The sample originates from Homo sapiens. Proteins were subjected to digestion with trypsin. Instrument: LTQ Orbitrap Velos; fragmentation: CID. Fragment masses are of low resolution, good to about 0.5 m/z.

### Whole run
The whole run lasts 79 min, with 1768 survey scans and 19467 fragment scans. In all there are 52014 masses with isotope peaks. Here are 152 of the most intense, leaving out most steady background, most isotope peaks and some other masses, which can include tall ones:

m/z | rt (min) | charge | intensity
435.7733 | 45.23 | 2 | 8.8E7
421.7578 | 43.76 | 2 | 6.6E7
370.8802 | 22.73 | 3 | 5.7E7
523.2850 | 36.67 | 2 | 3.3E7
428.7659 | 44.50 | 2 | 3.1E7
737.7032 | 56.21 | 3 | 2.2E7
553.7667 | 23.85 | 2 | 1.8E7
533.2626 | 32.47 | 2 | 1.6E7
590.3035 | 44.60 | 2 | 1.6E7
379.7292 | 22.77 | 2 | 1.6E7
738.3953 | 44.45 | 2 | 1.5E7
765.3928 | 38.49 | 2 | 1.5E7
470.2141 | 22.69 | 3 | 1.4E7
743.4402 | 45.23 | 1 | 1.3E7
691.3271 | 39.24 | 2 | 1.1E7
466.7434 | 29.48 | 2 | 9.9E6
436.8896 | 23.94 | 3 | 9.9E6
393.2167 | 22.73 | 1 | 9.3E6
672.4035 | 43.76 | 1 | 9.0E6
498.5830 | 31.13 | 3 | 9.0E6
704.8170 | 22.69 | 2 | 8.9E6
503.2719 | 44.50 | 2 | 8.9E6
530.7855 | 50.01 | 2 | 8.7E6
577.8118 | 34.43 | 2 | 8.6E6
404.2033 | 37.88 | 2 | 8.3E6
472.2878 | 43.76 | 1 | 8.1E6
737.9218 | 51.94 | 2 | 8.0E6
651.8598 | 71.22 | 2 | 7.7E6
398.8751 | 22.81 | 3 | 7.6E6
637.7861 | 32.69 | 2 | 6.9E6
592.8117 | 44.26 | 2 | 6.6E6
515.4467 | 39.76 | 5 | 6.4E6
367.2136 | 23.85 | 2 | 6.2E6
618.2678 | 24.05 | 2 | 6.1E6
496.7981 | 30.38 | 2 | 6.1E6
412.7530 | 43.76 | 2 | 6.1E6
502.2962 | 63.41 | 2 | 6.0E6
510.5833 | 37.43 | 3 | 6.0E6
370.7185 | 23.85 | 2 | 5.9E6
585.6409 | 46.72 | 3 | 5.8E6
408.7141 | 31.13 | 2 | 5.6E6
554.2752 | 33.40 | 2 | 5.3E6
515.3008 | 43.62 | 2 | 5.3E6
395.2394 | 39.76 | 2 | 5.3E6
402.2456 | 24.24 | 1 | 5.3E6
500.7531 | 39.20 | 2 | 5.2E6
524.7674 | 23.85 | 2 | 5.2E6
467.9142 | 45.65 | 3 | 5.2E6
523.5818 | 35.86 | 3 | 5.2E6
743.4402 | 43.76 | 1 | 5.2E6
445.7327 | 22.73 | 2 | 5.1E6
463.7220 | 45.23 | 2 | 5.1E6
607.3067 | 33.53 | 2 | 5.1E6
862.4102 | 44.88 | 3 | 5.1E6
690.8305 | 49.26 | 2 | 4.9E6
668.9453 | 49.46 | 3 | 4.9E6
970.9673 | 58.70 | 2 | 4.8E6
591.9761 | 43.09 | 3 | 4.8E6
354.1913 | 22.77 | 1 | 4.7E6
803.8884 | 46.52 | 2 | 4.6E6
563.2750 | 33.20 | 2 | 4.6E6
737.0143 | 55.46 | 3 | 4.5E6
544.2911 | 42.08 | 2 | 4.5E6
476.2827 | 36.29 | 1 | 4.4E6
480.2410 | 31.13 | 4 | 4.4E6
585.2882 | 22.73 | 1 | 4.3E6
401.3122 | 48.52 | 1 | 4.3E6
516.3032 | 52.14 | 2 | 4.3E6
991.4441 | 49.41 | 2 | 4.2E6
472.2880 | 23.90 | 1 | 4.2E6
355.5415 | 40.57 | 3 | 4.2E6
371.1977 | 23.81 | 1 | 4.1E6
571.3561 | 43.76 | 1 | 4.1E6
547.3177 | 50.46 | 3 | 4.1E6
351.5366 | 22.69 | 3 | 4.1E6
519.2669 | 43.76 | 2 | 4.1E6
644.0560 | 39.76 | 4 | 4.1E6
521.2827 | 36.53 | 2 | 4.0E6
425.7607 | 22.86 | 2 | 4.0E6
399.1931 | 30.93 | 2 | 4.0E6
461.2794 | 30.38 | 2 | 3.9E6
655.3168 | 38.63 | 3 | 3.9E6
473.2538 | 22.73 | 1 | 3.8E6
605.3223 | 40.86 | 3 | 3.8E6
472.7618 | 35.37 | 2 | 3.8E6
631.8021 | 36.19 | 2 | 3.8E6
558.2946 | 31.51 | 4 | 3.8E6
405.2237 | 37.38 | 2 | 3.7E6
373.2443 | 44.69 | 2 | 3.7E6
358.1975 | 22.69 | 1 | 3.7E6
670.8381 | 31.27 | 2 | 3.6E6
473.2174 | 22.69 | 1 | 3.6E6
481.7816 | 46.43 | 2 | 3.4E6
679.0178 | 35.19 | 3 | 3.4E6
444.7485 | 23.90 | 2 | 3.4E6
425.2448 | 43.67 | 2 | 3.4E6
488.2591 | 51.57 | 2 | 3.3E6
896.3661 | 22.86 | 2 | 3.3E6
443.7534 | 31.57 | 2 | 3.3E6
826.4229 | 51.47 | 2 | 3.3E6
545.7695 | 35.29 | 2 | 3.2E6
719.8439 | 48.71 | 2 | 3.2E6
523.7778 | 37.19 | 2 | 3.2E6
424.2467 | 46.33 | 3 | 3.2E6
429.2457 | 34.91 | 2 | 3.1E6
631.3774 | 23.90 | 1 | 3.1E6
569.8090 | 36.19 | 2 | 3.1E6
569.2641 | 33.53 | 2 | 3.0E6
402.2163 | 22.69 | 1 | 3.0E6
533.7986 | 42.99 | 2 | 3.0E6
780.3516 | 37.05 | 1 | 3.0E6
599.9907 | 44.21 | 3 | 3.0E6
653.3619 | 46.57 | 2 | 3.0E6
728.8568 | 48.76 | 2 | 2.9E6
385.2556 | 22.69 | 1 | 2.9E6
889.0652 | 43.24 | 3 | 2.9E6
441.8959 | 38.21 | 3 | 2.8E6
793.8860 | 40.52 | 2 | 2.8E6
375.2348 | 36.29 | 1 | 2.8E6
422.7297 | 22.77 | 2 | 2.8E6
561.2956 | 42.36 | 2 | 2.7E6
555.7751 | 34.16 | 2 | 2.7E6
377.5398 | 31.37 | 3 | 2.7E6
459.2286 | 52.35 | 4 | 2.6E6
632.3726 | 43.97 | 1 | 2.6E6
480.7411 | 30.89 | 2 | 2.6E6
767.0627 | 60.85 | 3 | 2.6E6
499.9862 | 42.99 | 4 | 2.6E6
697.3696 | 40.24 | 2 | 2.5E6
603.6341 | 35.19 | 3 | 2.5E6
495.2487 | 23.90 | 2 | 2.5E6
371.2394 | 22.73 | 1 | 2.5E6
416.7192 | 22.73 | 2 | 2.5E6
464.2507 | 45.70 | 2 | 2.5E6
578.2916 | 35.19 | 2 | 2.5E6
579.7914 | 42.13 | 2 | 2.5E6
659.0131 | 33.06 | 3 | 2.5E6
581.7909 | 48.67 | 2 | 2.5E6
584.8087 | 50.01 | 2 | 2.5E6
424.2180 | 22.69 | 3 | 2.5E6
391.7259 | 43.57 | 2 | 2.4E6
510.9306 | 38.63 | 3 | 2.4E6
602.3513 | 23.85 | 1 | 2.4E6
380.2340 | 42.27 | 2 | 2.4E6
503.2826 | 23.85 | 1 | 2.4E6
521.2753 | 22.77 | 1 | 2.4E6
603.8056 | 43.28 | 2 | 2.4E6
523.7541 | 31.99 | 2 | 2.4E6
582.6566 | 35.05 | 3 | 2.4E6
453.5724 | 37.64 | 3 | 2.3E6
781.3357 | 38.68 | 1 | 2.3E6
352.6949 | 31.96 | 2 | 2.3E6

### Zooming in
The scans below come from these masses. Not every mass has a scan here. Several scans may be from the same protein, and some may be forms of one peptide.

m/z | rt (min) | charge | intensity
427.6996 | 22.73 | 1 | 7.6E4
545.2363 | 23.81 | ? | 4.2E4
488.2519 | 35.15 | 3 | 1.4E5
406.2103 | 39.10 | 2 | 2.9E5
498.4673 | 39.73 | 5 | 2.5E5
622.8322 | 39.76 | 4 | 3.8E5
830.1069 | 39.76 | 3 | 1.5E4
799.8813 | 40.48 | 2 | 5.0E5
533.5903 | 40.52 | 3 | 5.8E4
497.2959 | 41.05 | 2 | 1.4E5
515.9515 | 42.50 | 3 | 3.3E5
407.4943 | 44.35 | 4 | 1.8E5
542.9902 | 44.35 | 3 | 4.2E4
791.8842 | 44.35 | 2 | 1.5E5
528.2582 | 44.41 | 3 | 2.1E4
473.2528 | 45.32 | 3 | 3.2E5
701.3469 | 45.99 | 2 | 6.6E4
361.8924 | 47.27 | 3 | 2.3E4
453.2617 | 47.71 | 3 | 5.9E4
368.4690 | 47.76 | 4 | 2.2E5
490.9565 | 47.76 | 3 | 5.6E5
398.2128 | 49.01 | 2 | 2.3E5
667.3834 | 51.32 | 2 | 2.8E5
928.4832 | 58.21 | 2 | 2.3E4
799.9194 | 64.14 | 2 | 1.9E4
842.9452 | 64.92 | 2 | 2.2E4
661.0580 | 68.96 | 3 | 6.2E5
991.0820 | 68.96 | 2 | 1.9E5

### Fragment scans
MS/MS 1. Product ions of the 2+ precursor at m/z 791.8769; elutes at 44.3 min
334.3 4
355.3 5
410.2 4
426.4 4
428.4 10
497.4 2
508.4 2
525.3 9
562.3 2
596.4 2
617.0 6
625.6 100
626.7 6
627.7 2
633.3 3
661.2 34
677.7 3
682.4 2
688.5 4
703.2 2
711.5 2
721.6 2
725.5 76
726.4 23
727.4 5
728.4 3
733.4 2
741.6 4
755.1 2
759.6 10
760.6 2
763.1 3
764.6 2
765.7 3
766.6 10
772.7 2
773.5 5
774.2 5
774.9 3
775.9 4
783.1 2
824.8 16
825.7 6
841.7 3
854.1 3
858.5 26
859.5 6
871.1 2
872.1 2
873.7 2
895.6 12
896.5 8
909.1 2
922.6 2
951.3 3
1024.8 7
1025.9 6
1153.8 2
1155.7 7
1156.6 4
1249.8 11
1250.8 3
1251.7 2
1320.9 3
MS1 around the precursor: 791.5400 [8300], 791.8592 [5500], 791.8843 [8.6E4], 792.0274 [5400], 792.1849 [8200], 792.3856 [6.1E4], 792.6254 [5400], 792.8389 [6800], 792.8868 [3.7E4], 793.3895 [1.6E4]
Fragment assignments: {"428.4": "y4+", "725.5": "y7+", "824.8": "y8+", "895.6": "y9+", "1024.8": "y10+", "1249.8": "y12+", "625.6": "y12++", "1320.9": "y13+", "661.2": "y13++", "334.3": "b3+", "688.5": "b6+", "759.6": "b7+", "858.5": "b8+", "1155.7": "b11+", "783.1": "precursor-H2O++", "726.4": "y7+ iso1", "760.6": "b7+ iso1", "825.7": "y8+ iso1", "859.5": "b8+ iso1", "896.5": "y9+ iso1", "1156.6": "b11+ iso1", "1250.8": "y12+ iso1"}
Ranking:
  MMAPQEAVPAEPSPK | 99%

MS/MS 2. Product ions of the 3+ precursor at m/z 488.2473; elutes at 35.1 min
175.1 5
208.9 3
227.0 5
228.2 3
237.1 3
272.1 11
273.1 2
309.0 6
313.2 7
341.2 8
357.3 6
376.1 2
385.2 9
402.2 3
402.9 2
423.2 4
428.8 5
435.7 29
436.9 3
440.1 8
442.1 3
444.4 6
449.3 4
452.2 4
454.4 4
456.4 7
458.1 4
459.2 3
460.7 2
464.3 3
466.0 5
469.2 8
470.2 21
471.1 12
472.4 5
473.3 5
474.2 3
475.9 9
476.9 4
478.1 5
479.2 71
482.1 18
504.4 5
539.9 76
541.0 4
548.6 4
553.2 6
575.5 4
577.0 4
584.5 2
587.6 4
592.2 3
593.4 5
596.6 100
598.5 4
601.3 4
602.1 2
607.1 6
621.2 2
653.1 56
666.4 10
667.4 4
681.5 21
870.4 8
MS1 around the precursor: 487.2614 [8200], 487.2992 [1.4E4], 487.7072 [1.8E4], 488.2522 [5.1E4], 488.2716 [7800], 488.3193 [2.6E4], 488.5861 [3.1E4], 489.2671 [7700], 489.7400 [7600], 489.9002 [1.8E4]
Fragment assignments: {"175.1": "y1+", "376.1": "y4+", "870.4": "y10+", "504.4": "y11++", "539.9": "y12++", "596.6": "y13++", "653.1": "y14++", "681.5": "y15++", "272.1": "b3+", "385.2": "b4+", "456.4": "b5+", "593.4": "b6+", "601.3": "b14++", "435.7": "y10++ or y14+++"}
Ranking:
  TGLIAHPGEGGPGGSR | 99%

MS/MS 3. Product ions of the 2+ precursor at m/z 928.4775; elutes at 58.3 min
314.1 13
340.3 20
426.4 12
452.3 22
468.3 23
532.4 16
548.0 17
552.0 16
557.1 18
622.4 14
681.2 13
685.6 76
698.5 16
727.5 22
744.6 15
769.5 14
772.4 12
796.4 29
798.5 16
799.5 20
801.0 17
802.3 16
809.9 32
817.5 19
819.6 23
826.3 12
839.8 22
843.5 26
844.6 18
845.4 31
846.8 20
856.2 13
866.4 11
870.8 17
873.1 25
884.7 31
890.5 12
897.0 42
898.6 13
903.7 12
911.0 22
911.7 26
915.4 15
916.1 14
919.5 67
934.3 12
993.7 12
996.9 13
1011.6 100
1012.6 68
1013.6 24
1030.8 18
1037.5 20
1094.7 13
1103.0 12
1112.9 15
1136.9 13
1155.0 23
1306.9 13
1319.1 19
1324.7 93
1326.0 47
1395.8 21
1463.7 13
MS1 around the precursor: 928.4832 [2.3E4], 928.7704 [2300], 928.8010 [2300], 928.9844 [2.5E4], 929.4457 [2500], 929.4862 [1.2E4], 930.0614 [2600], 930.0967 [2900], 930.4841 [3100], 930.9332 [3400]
Fragment assignments: {"685.6": "y7+", "843.5": "y9+", "1011.6": "y11+", "557.1": "y12++", "1324.7": "y14+", "1395.8": "y15+", "698.5": "y15++", "532.4": "b5+", "845.4": "b8+", "817.5": "a8+", "919.5": "precursor-H2O++", "844.6": "y9+ iso1", "1012.6": "y11+ iso1"}
Ranking:
  LSLM(ox)APDTPAGTPLSGVGR | 90%

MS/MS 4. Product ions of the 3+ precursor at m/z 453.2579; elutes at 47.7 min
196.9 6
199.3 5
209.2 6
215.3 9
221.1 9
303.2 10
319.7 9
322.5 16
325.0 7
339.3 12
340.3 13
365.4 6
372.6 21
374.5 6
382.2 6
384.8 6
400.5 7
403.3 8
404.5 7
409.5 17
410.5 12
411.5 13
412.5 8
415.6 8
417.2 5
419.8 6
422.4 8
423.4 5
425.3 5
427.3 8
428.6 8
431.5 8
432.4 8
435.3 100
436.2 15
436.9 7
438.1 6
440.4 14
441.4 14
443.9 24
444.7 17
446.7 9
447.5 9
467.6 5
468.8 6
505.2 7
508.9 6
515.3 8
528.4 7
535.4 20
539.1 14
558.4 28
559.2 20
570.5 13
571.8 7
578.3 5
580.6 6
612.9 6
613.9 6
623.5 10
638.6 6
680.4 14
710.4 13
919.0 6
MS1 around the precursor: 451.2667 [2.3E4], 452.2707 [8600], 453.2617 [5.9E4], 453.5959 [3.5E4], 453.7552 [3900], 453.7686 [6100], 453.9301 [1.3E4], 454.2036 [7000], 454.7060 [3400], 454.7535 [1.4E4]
Fragment assignments: {"303.2": "y3+", "539.1": "y5+", "638.6": "y6+", "319.7": "y6++", "508.9": "y9++", "558.4": "y10++", "528.4": "b9++", "215.3": "a2+ or y2-NH3+", "440.4": "y4+ or y8++", "447.5": "precursor-H2O+++"}
Ranking:
  LEVHQLVVHAGR | 98%

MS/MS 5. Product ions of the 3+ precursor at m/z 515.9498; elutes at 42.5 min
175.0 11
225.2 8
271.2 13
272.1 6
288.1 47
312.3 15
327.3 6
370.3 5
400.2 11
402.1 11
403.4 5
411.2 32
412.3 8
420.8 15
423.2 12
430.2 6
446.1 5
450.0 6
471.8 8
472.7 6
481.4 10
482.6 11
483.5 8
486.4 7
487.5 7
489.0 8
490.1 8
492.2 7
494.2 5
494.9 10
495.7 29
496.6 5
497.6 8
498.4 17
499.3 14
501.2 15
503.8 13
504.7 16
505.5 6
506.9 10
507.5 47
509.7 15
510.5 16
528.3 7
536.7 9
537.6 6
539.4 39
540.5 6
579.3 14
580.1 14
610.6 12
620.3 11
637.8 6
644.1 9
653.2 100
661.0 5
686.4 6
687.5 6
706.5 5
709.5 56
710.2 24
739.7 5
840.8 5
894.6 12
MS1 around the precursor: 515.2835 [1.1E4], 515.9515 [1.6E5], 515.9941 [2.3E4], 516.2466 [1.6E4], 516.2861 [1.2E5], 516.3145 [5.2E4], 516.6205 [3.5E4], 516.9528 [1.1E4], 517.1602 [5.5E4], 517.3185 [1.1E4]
Fragment assignments: {"312.3": "y2+", "411.2": "y3+", "539.4": "y4+", "370.3": "y6++", "420.8": "y7++", "579.3": "y10++", "653.2": "y11++", "709.5": "y12++", "706.5": "b6+", "894.6": "b8+", "504.7": "b9++", "686.4": "b12++", "225.2": "b2-NH3+", "412.3": "y3+ iso1", "540.5": "y4+ iso1"}
Ranking:
  KLFSTETSLQVHR | 99%

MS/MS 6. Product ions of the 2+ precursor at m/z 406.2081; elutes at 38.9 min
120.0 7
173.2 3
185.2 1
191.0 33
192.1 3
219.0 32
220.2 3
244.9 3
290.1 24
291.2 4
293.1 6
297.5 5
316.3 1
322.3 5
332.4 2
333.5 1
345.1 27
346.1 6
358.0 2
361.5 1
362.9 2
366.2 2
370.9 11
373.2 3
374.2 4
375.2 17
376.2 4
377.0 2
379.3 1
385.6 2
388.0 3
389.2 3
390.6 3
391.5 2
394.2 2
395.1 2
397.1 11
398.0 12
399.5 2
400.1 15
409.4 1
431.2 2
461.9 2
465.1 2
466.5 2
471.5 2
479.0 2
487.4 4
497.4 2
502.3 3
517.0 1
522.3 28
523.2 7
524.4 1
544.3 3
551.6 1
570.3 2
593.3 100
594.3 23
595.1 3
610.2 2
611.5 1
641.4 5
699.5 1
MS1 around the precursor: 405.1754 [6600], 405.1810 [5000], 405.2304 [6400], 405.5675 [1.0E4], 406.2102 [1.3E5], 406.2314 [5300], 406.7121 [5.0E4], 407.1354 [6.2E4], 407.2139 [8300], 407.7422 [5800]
Fragment assignments: {"522.3": "y4+", "593.3": "y5+", "370.9": "y6++", "219.0": "b2+", "290.1": "b3+", "191.0": "a2+", "375.2": "a4+", "397.1": "precursor-H2O++", "398.0": "precursor-NH3++", "120.0": "imm. F", "523.2": "y4+ iso1", "594.3": "y5+ iso1"}
Ranking:
  AFAISM(ox)R | 95%

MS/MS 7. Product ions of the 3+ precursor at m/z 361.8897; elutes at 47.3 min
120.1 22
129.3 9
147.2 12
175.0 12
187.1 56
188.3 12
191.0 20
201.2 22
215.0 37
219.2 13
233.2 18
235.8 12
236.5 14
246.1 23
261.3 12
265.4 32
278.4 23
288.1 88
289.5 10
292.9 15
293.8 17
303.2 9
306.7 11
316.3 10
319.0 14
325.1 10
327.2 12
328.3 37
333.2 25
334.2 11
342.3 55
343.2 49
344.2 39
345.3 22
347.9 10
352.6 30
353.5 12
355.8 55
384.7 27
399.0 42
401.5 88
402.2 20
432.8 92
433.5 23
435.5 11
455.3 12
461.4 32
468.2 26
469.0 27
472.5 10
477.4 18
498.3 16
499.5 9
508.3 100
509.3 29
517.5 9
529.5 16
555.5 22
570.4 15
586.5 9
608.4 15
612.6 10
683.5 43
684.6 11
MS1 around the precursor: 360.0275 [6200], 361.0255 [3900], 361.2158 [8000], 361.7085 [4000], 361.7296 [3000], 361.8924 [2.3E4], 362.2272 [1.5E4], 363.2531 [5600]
Fragment assignments: {"175.0": "y1+", "288.1": "y2+", "401.5": "y3+", "472.5": "y4+", "529.5": "y5+", "265.4": "y5++", "586.5": "y6+", "293.8": "y6++", "498.3": "b4+", "278.4": "b5++", "306.7": "b6++", "683.5": "b7+", "342.3": "b7++", "399.0": "b8++", "455.3": "b9++ or y4-NH3+", "684.6": "b7+ iso1"}
Ranking:
  LRDLGGAILR | 99%

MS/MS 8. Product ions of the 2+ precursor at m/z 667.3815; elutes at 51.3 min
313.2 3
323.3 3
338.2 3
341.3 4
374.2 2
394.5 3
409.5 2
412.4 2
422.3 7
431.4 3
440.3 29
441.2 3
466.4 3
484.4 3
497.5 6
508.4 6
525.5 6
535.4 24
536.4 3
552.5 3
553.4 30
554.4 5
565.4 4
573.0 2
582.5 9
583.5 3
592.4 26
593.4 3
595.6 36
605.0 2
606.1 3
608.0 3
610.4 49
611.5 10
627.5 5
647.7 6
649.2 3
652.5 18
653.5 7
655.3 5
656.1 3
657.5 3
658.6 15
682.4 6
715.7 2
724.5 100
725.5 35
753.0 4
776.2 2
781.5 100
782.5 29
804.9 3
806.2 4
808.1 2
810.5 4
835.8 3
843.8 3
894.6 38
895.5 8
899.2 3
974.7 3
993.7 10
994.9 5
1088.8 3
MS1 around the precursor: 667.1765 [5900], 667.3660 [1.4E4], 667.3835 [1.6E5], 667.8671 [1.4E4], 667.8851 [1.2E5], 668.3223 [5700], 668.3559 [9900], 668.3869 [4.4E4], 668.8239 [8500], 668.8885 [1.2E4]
Fragment assignments: {"374.2": "y3+", "431.4": "y4+", "627.5": "y6+", "724.5": "y7+", "781.5": "y8+", "894.6": "y9+", "993.7": "y10+", "595.6": "y12++", "341.3": "b4+", "440.3": "b5+", "553.4": "b6+", "610.4": "b7+", "1088.8": "b12+", "323.3": "b4-H2O+", "422.3": "b5-H2O+", "535.4": "b6-H2O+", "592.4": "b7-H2O+", "313.2": "a4+", "525.5": "a6+", "658.6": "precursor-H2O++", "441.2": "b5+ iso1", "536.4": "b6-H2O+ iso1", "554.4": "b6+ iso1", "593.4": "b7-H2O+ iso1", "611.5": "b7+ iso1", "725.5": "y7+ iso1", "782.5": "y8+ iso1", "895.5": "y9+ iso1"}
Ranking:
  GSPVVLGPPVGQAR | 99%

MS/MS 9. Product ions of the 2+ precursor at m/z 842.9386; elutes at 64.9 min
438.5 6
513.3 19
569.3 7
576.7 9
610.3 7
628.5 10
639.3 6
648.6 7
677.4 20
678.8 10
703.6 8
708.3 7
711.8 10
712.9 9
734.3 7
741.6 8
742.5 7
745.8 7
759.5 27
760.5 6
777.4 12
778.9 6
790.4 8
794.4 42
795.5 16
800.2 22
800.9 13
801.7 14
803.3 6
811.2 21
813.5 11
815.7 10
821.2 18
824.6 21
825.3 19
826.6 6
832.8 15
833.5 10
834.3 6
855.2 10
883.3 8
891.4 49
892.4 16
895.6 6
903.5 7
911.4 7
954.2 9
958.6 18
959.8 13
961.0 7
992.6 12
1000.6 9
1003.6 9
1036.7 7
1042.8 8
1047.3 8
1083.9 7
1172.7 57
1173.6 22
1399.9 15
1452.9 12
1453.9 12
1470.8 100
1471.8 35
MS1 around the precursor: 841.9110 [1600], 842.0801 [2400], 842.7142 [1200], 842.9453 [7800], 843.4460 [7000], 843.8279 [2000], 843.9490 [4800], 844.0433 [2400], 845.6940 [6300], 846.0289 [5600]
Fragment assignments: {"790.4": "y7+", "891.4": "y8+", "1172.7": "y11+", "513.3": "b5+", "610.3": "b6+", "794.4": "b8+", "895.6": "b9+", "1042.8": "b10+", "1470.8": "b14+", "777.4": "b8-NH3+", "1452.9": "b14-H2O+", "1399.9": "y13+ or b13+", "795.5": "b8+ iso1", "892.4": "y8+ iso1", "1173.6": "y11+ iso1", "1471.8": "b14+ iso1"}
Ranking:
  VVSNLPAITM(ox)EEVAPV | 75%

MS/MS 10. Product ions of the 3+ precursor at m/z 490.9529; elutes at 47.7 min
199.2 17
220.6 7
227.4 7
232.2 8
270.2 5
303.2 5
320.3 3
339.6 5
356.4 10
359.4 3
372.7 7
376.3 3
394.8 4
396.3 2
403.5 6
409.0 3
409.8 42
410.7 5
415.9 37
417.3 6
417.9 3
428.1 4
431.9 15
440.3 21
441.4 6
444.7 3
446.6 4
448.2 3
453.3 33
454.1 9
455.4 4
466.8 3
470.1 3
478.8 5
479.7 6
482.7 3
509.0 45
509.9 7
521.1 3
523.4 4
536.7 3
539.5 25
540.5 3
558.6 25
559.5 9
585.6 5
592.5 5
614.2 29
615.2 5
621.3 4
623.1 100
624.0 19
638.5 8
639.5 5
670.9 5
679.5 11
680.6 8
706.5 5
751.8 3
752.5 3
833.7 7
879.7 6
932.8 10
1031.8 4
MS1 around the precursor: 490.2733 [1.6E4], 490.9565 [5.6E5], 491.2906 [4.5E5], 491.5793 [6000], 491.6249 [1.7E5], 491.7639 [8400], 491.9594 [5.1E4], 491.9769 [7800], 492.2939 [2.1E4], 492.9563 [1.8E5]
Relative to scan 4, this peptide measures about 113.09 Da heavier. Shared peaks include scan 4's y3+, y5+, y6+, y9++ and y10++. Moved by the same mass, divided by the ion's charge: that scan's y6++ to 376.3 (y7++ here).
Fragment assignments: {"303.2": "y3+", "440.3": "y4+", "539.5": "y5+", "638.5": "y6+", "376.3": "y7++", "879.7": "y8+", "509.0": "y9++", "558.6": "y10++", "623.1": "y11++", "415.9": "y11+++", "679.5": "y12++", "453.3": "y12+++", "227.4": "b2+", "356.4": "b3+", "455.4": "b4+", "592.5": "b5+", "833.7": "b7+", "932.8": "b8+", "1031.8": "b9+", "614.2": "y11-H2O++", "199.2": "a2+", "441.4": "y4+ iso1", "540.5": "y5+ iso1"}
Ranking:
  LLEVHQLVVHAGR | 99%

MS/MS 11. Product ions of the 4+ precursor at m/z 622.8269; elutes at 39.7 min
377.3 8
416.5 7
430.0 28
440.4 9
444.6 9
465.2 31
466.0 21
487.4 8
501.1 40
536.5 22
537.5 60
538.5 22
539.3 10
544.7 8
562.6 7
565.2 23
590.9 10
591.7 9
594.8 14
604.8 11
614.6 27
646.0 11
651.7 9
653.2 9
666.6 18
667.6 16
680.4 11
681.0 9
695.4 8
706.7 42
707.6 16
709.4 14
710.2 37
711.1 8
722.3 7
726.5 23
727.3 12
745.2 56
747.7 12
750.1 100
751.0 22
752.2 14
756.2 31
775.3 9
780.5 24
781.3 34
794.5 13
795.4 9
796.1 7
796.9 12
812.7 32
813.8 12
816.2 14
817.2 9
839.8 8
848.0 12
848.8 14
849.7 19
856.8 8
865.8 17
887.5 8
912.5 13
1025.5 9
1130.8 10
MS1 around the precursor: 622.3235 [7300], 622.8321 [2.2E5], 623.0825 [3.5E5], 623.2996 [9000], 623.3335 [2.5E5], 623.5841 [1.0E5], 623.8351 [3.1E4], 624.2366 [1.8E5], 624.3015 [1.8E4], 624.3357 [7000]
Fragment assignments: {"440.4": "y4+", "537.5": "y5+", "666.6": "y6+", "794.5": "y7+", "865.8": "y8+", "681.0": "y13++", "745.2": "y15++", "780.5": "y16++", "816.2": "y17++", "544.7": "y17+++", "750.1": "y23+++", "430.0": "b8++", "465.2": "b9++", "501.1": "b10++", "565.2": "b12++", "377.3": "b12+++", "706.7": "b15++", "756.2": "b16++", "812.7": "b17++", "848.0": "b18++", "562.6": "b5-NH3+", "912.5": "b19++ or b9-NH3+", "538.5": "y5+ iso1", "795.4": "y7+ iso1"}
Ranking:
  LQAHEAAHAAAGPGEVLAKEPPAPR | 99%

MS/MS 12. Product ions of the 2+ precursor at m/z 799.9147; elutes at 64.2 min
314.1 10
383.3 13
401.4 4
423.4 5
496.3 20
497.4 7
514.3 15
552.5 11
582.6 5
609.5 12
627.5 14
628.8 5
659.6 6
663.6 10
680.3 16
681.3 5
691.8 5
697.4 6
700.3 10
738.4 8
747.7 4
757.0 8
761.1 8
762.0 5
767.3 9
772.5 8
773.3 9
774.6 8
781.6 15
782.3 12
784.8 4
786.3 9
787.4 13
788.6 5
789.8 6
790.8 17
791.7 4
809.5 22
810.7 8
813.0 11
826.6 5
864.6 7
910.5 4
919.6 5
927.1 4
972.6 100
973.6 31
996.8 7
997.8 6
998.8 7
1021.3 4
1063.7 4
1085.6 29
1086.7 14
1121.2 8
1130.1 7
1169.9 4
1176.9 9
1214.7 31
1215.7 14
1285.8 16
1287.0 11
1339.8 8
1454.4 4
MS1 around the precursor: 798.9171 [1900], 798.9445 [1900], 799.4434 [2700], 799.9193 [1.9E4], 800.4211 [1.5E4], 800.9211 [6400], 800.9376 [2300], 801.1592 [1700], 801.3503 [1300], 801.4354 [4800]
Fragment assignments: {"423.4": "y3+", "552.5": "y4+", "680.3": "y5+", "809.5": "y6+", "972.6": "y7+", "1085.6": "y8+", "1214.7": "y9+", "1285.8": "y10+", "700.3": "y11++", "314.1": "b3+", "514.3": "b5+", "627.5": "b6+", "919.6": "b8+", "1176.9": "b10+", "1339.8": "b11+", "496.3": "b5-H2O+", "609.5": "b6-H2O+", "772.5": "b7-H2O+", "497.4": "b5-H2O+ iso1", "681.3": "y5+ iso1", "973.6": "y7+ iso1", "1086.7": "y8+ iso1", "1215.7": "y9+ iso1"}
Ranking:
  LSLAEIYEQEYIK | 99%

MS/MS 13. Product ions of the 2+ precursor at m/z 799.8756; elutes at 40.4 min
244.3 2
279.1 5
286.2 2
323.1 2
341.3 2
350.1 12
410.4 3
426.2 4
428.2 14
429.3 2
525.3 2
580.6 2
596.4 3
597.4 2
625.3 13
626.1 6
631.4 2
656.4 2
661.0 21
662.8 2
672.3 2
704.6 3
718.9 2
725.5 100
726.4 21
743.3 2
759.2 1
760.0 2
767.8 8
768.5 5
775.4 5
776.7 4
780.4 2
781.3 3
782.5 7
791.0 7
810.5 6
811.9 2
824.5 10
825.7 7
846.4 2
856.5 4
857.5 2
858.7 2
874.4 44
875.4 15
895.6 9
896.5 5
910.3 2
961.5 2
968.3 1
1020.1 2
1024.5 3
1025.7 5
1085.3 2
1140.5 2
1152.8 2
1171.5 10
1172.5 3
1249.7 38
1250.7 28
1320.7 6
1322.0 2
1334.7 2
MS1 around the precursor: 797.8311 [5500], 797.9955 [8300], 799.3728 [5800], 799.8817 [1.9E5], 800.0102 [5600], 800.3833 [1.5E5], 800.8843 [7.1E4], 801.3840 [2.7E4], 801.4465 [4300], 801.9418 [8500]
Relative to scan 1, this peptide measures about 16.00 Da heavier. The peaks in common include that scan's y4+, y7+, y8+, y9+, y12+, y12++, y13+ and y13++. Moved by the same mass: that scan's b3+ to 350.1, b7+ to 775.4, b8+ to 874.4, b11+ to 1171.5.
Fragment assignments: {"428.2": "y4+", "725.5": "y7+", "824.5": "y8+", "895.6": "y9+", "1249.7": "y12+", "625.3": "y12++", "1320.7": "y13+", "661.0": "y13++", "279.1": "b2+", "350.1": "b3+", "775.4": "b7+", "874.4": "b8+", "1171.5": "b11+", "410.4": "y4-H2O+", "856.5": "b8-H2O+", "846.4": "a8+", "791.0": "precursor-H2O++", "726.4": "y7+ iso1", "875.4": "b8+ iso1", "896.5": "y9+ iso1", "1172.5": "b11+ iso1", "1250.7": "y12+ iso1"}
Ranking:
  M(ox)MAPQEAVPAEPSPK | 90%
  MM(ox)APQEAVPAEPSPK | 5%
The doubt is over which residue is modified.

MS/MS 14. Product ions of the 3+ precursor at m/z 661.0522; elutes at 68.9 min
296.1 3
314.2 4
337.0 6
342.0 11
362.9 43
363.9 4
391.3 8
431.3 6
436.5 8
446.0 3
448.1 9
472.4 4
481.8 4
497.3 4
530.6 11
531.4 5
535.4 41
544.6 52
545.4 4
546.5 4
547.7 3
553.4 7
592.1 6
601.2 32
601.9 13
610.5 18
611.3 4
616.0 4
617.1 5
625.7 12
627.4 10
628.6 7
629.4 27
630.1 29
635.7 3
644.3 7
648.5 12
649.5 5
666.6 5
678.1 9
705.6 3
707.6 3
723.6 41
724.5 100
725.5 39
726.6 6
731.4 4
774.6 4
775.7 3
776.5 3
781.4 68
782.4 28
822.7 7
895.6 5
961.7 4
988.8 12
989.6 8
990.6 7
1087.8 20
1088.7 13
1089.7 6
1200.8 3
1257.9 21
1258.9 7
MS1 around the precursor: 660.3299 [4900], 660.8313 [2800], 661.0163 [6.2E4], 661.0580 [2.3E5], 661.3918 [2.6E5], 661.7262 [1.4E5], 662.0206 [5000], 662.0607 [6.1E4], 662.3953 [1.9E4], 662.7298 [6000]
Against scan 8, the neutral mass is about 647.39 Da heavier. The peaks in common include that scan's y4+, y6+, y7+ and y8+. Shifted by that mass: that scan's b4+ to 988.8 (b11+ here), b5+ to 1087.8 (b12+ here), b6+ to 1200.8 (b13+ here), b7+ to 1257.9 (b14+ here).
Fragment assignments: {"431.3": "y4+", "530.6": "y5+", "627.4": "y6+", "724.5": "y7+", "362.9": "y7++", "781.4": "y8+", "391.3": "y8++", "448.1": "y9++", "535.4": "b6+", "648.5": "b7+", "705.6": "b8+", "988.8": "b11+", "1087.8": "b12+", "544.6": "b12++", "1200.8": "b13+", "601.2": "b13++", "1257.9": "b14+", "629.4": "b14++", "678.1": "b15++", "610.5": "y6-NH3+", "774.6": "b9-H2O+", "592.1": "b13-H2O++", "436.5": "b10-H2O++ or b5+", "531.4": "y5+ iso1", "649.5": "b7+ iso1", "725.5": "y7+ iso1", "782.4": "y8+ iso1", "989.6": "b11+ iso1", "1088.7": "b12+ iso1"}
Ranking:
  APAPVVLGSPVVLGPPVGQAR | 99%

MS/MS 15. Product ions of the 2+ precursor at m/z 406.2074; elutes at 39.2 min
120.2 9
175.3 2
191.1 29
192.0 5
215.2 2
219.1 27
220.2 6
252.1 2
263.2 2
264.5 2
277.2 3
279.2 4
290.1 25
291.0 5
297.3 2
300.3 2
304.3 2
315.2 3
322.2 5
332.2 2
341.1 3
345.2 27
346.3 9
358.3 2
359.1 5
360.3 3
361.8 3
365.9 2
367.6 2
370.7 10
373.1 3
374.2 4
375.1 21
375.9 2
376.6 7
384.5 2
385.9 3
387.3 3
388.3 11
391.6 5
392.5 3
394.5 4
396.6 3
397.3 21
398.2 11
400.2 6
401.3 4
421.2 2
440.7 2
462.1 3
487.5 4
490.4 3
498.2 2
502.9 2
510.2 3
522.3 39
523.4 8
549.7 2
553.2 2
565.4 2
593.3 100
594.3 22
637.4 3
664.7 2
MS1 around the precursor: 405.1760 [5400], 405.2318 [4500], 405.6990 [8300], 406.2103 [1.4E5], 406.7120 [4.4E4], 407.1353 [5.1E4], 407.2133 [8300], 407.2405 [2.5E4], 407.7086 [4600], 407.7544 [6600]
Same precursor as scan 6 and at about the same time. Recurring here: scan 6's b2+, b3+, y4+, y5+ and y6++.
Fragment assignments: {"175.3": "y1+", "322.2": "y2+", "522.3": "y4+", "593.3": "y5+", "370.7": "y6++", "219.1": "b2+", "290.1": "b3+", "490.4": "b5+", "637.4": "b6+", "191.1": "a2+", "397.3": "precursor-H2O++", "120.2": "imm. F", "523.4": "y4+ iso1", "594.3": "y5+ iso1"}
Ranking:
  AFAISM(ox)R | 95%

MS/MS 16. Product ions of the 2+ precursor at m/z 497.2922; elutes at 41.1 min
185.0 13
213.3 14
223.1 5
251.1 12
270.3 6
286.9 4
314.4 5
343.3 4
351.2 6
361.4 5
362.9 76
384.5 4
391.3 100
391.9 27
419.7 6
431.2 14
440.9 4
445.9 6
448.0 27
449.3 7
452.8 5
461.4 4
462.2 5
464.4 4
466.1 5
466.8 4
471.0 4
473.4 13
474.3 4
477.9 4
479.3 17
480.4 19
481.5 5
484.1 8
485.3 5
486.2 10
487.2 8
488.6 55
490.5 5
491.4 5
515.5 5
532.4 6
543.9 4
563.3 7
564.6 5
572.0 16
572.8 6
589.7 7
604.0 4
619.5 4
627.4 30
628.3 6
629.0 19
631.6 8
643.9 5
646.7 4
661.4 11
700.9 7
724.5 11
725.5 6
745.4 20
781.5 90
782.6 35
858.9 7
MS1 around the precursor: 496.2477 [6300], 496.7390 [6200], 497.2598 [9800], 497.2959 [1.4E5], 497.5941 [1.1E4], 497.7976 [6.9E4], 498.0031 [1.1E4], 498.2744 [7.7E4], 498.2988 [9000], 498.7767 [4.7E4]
Against scan 8, the neutral mass is about 340.18 Da lighter. Recurring here: scan 8's y4+, y6+, y7+ and y8+. Shifted by that mass: that scan's b6+ to 213.3 (b2+ here), b7+ to 270.3 (b3+ here).
Fragment assignments: {"431.2": "y4+", "627.4": "y6+", "724.5": "y7+", "362.9": "y7++", "781.5": "y8+", "391.3": "y8++", "448.0": "y9++", "213.3": "b2+", "270.3": "b3+", "464.4": "b5+", "488.6": "precursor-H2O++", "628.3": "y6+ iso1", "725.5": "y7+ iso1", "782.6": "y8+ iso1"}
Ranking:
  VLGPPVGQAR | 99%

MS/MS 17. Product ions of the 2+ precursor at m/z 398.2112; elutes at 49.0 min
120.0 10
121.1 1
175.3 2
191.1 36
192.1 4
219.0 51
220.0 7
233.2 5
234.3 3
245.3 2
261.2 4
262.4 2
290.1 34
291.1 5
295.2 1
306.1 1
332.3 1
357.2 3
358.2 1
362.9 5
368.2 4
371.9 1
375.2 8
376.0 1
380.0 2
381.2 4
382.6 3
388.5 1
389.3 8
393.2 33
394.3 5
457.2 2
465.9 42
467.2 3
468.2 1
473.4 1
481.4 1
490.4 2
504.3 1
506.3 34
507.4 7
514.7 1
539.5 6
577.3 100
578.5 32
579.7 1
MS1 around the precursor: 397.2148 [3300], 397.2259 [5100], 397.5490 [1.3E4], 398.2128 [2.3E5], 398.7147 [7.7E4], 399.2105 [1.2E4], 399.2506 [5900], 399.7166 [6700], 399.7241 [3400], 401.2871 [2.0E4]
Compared with scan 15, the neutral mass is about 15.99 Da lighter. Shared peaks include scan 15's b2+, b3+ and b5+. Moved by the same mass: scan 15's y4+ to 506.3, y5+ to 577.3.
Fragment assignments: {"393.2": "y3+", "506.3": "y4+", "577.3": "y5+", "219.0": "b2+", "290.1": "b3+", "490.4": "b5+", "191.1": "a2+", "389.3": "precursor-H2O++", "120.0": "imm. F", "394.3": "y3+ iso1", "507.4": "y4+ iso1", "578.5": "y5+ iso1"}
Ranking:
  AFAISMR | 99%

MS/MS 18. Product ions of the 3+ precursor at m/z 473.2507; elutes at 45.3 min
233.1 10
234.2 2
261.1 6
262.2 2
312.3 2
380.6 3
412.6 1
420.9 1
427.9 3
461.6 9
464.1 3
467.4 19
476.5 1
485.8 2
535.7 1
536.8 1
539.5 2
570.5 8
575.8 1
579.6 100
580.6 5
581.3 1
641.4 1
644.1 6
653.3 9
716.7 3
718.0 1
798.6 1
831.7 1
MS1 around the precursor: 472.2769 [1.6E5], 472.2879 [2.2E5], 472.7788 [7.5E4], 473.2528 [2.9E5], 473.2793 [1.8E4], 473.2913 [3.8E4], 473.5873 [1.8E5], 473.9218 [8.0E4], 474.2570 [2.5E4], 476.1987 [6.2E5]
Fragment assignments: {"579.6": "y10++", "653.3": "y11++", "261.1": "b2+", "570.5": "y10-H2O++", "644.1": "y11-H2O++", "233.1": "a2+", "467.4": "precursor-H2O+++"}
Ranking:
  LFSTETSLQVHR | 99%

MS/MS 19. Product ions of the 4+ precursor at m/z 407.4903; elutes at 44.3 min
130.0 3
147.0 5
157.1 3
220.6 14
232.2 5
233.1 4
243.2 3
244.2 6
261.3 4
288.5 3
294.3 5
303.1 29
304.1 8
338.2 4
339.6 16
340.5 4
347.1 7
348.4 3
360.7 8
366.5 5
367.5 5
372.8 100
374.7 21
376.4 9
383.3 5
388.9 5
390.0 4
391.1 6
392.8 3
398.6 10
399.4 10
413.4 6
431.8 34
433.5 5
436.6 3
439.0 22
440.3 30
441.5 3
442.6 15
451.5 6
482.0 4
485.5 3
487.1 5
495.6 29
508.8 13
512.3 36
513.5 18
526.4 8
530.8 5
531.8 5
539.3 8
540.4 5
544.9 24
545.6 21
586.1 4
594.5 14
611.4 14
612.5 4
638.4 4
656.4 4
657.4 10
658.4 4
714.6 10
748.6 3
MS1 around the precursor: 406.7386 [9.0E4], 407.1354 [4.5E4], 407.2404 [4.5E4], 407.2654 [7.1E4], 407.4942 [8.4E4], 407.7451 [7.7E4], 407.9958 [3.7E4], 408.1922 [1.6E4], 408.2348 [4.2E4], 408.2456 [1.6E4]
Relative to scan 10, this peptide measures about 156.10 Da heavier. Shared peaks include scan 10's y3+, y5+, y6+, y7++ and y9++. Moved by the same mass: that scan's b2+ to 383.3 (b3+ here), b3+ to 512.3 (b4+ here), b4+ to 611.4 (b5+ here).
Fragment assignments: {"232.2": "y2+", "303.1": "y3+", "220.6": "y4++", "539.3": "y5+", "638.4": "y6+", "376.4": "y7++", "508.8": "y9++", "339.6": "y9+++", "372.8": "y10+++", "383.3": "b3+", "512.3": "b4+", "611.4": "b5+", "374.7": "b6++", "439.0": "b7++", "495.6": "b8++", "544.9": "b9++", "594.5": "b10++", "440.3": "y8++ or y4+", "612.5": "b5+ iso1"}
Ranking:
  RLLEVHQLVVHAGR | 99%

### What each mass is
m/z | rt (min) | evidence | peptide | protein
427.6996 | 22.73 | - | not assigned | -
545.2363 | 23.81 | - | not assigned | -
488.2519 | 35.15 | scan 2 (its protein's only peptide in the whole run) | TGLIAHPGEGGPGGSR | PRDM15 (or a close relative) (rests on one peptide)
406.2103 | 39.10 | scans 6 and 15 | AFAISM(ox)R | ZNF574
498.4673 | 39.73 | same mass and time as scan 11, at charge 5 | LQAHEAAHAAAGPGEVLAKEPPAPR | ZNF574
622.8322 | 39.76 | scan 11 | LQAHEAAHAAAGPGEVLAKEPPAPR | ZNF574
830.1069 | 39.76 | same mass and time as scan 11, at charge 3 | LQAHEAAHAAAGPGEVLAKEPPAPR | ZNF574
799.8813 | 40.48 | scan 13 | M(ox)MAPQEAVPAEPSPK (site uncertain) | ZNF574
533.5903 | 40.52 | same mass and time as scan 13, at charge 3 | M(ox)MAPQEAVPAEPSPK (site uncertain) | ZNF574
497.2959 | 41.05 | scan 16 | VLGPPVGQAR | ZNF574
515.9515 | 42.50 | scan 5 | KLFSTETSLQVHR | ZNF574
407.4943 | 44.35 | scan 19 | RLLEVHQLVVHAGR | ZNF574
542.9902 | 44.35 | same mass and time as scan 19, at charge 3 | RLLEVHQLVVHAGR | ZNF574
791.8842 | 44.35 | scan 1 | MMAPQEAVPAEPSPK | ZNF574
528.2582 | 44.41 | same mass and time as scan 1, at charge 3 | MMAPQEAVPAEPSPK | ZNF574
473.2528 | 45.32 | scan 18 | LFSTETSLQVHR | ZNF574
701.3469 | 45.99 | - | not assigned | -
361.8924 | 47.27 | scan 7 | LRDLGGAILR | BRPF3
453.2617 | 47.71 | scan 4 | LEVHQLVVHAGR | ZNF574
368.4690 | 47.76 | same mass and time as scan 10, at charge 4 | LLEVHQLVVHAGR | ZNF574
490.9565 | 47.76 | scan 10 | LLEVHQLVVHAGR | ZNF574
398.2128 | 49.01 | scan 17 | AFAISMR | ZNF574
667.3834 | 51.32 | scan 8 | GSPVVLGPPVGQAR | ZNF574
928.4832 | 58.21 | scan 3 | LSLM(ox)APDTPAGTPLSGVGR | BRPF3
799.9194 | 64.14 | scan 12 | LSLAEIYEQEYIK | MPHOSPH10
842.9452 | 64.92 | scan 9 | VVSNLPAITM(ox)EEVAPV (uncertain) | MPHOSPH10, if the peptide is right
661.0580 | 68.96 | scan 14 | APAPVVLGSPVVLGPPVGQAR | ZNF574
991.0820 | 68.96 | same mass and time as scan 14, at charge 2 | APAPVVLGSPVVLGPPVGQAR | ZNF574

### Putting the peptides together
- Scans 1, 4, 5, 6, 8, 10, 11, 13, 14, 15, 16, 17, 18 and 19: 11 peptides of Zinc finger protein 574 (ZNF574, Q6ZN55). These scans cover residues 101-115, 156-176, 620-633, 682-706, 745-757 and 802-808 of its 896 residues.
- Scans 3 and 7: 2 peptides of Bromodomain and PHD finger-containing protein 3 (BRPF3, Q9ULD4). These scans cover residues 682-691 and 907-925 of its 1205 residues.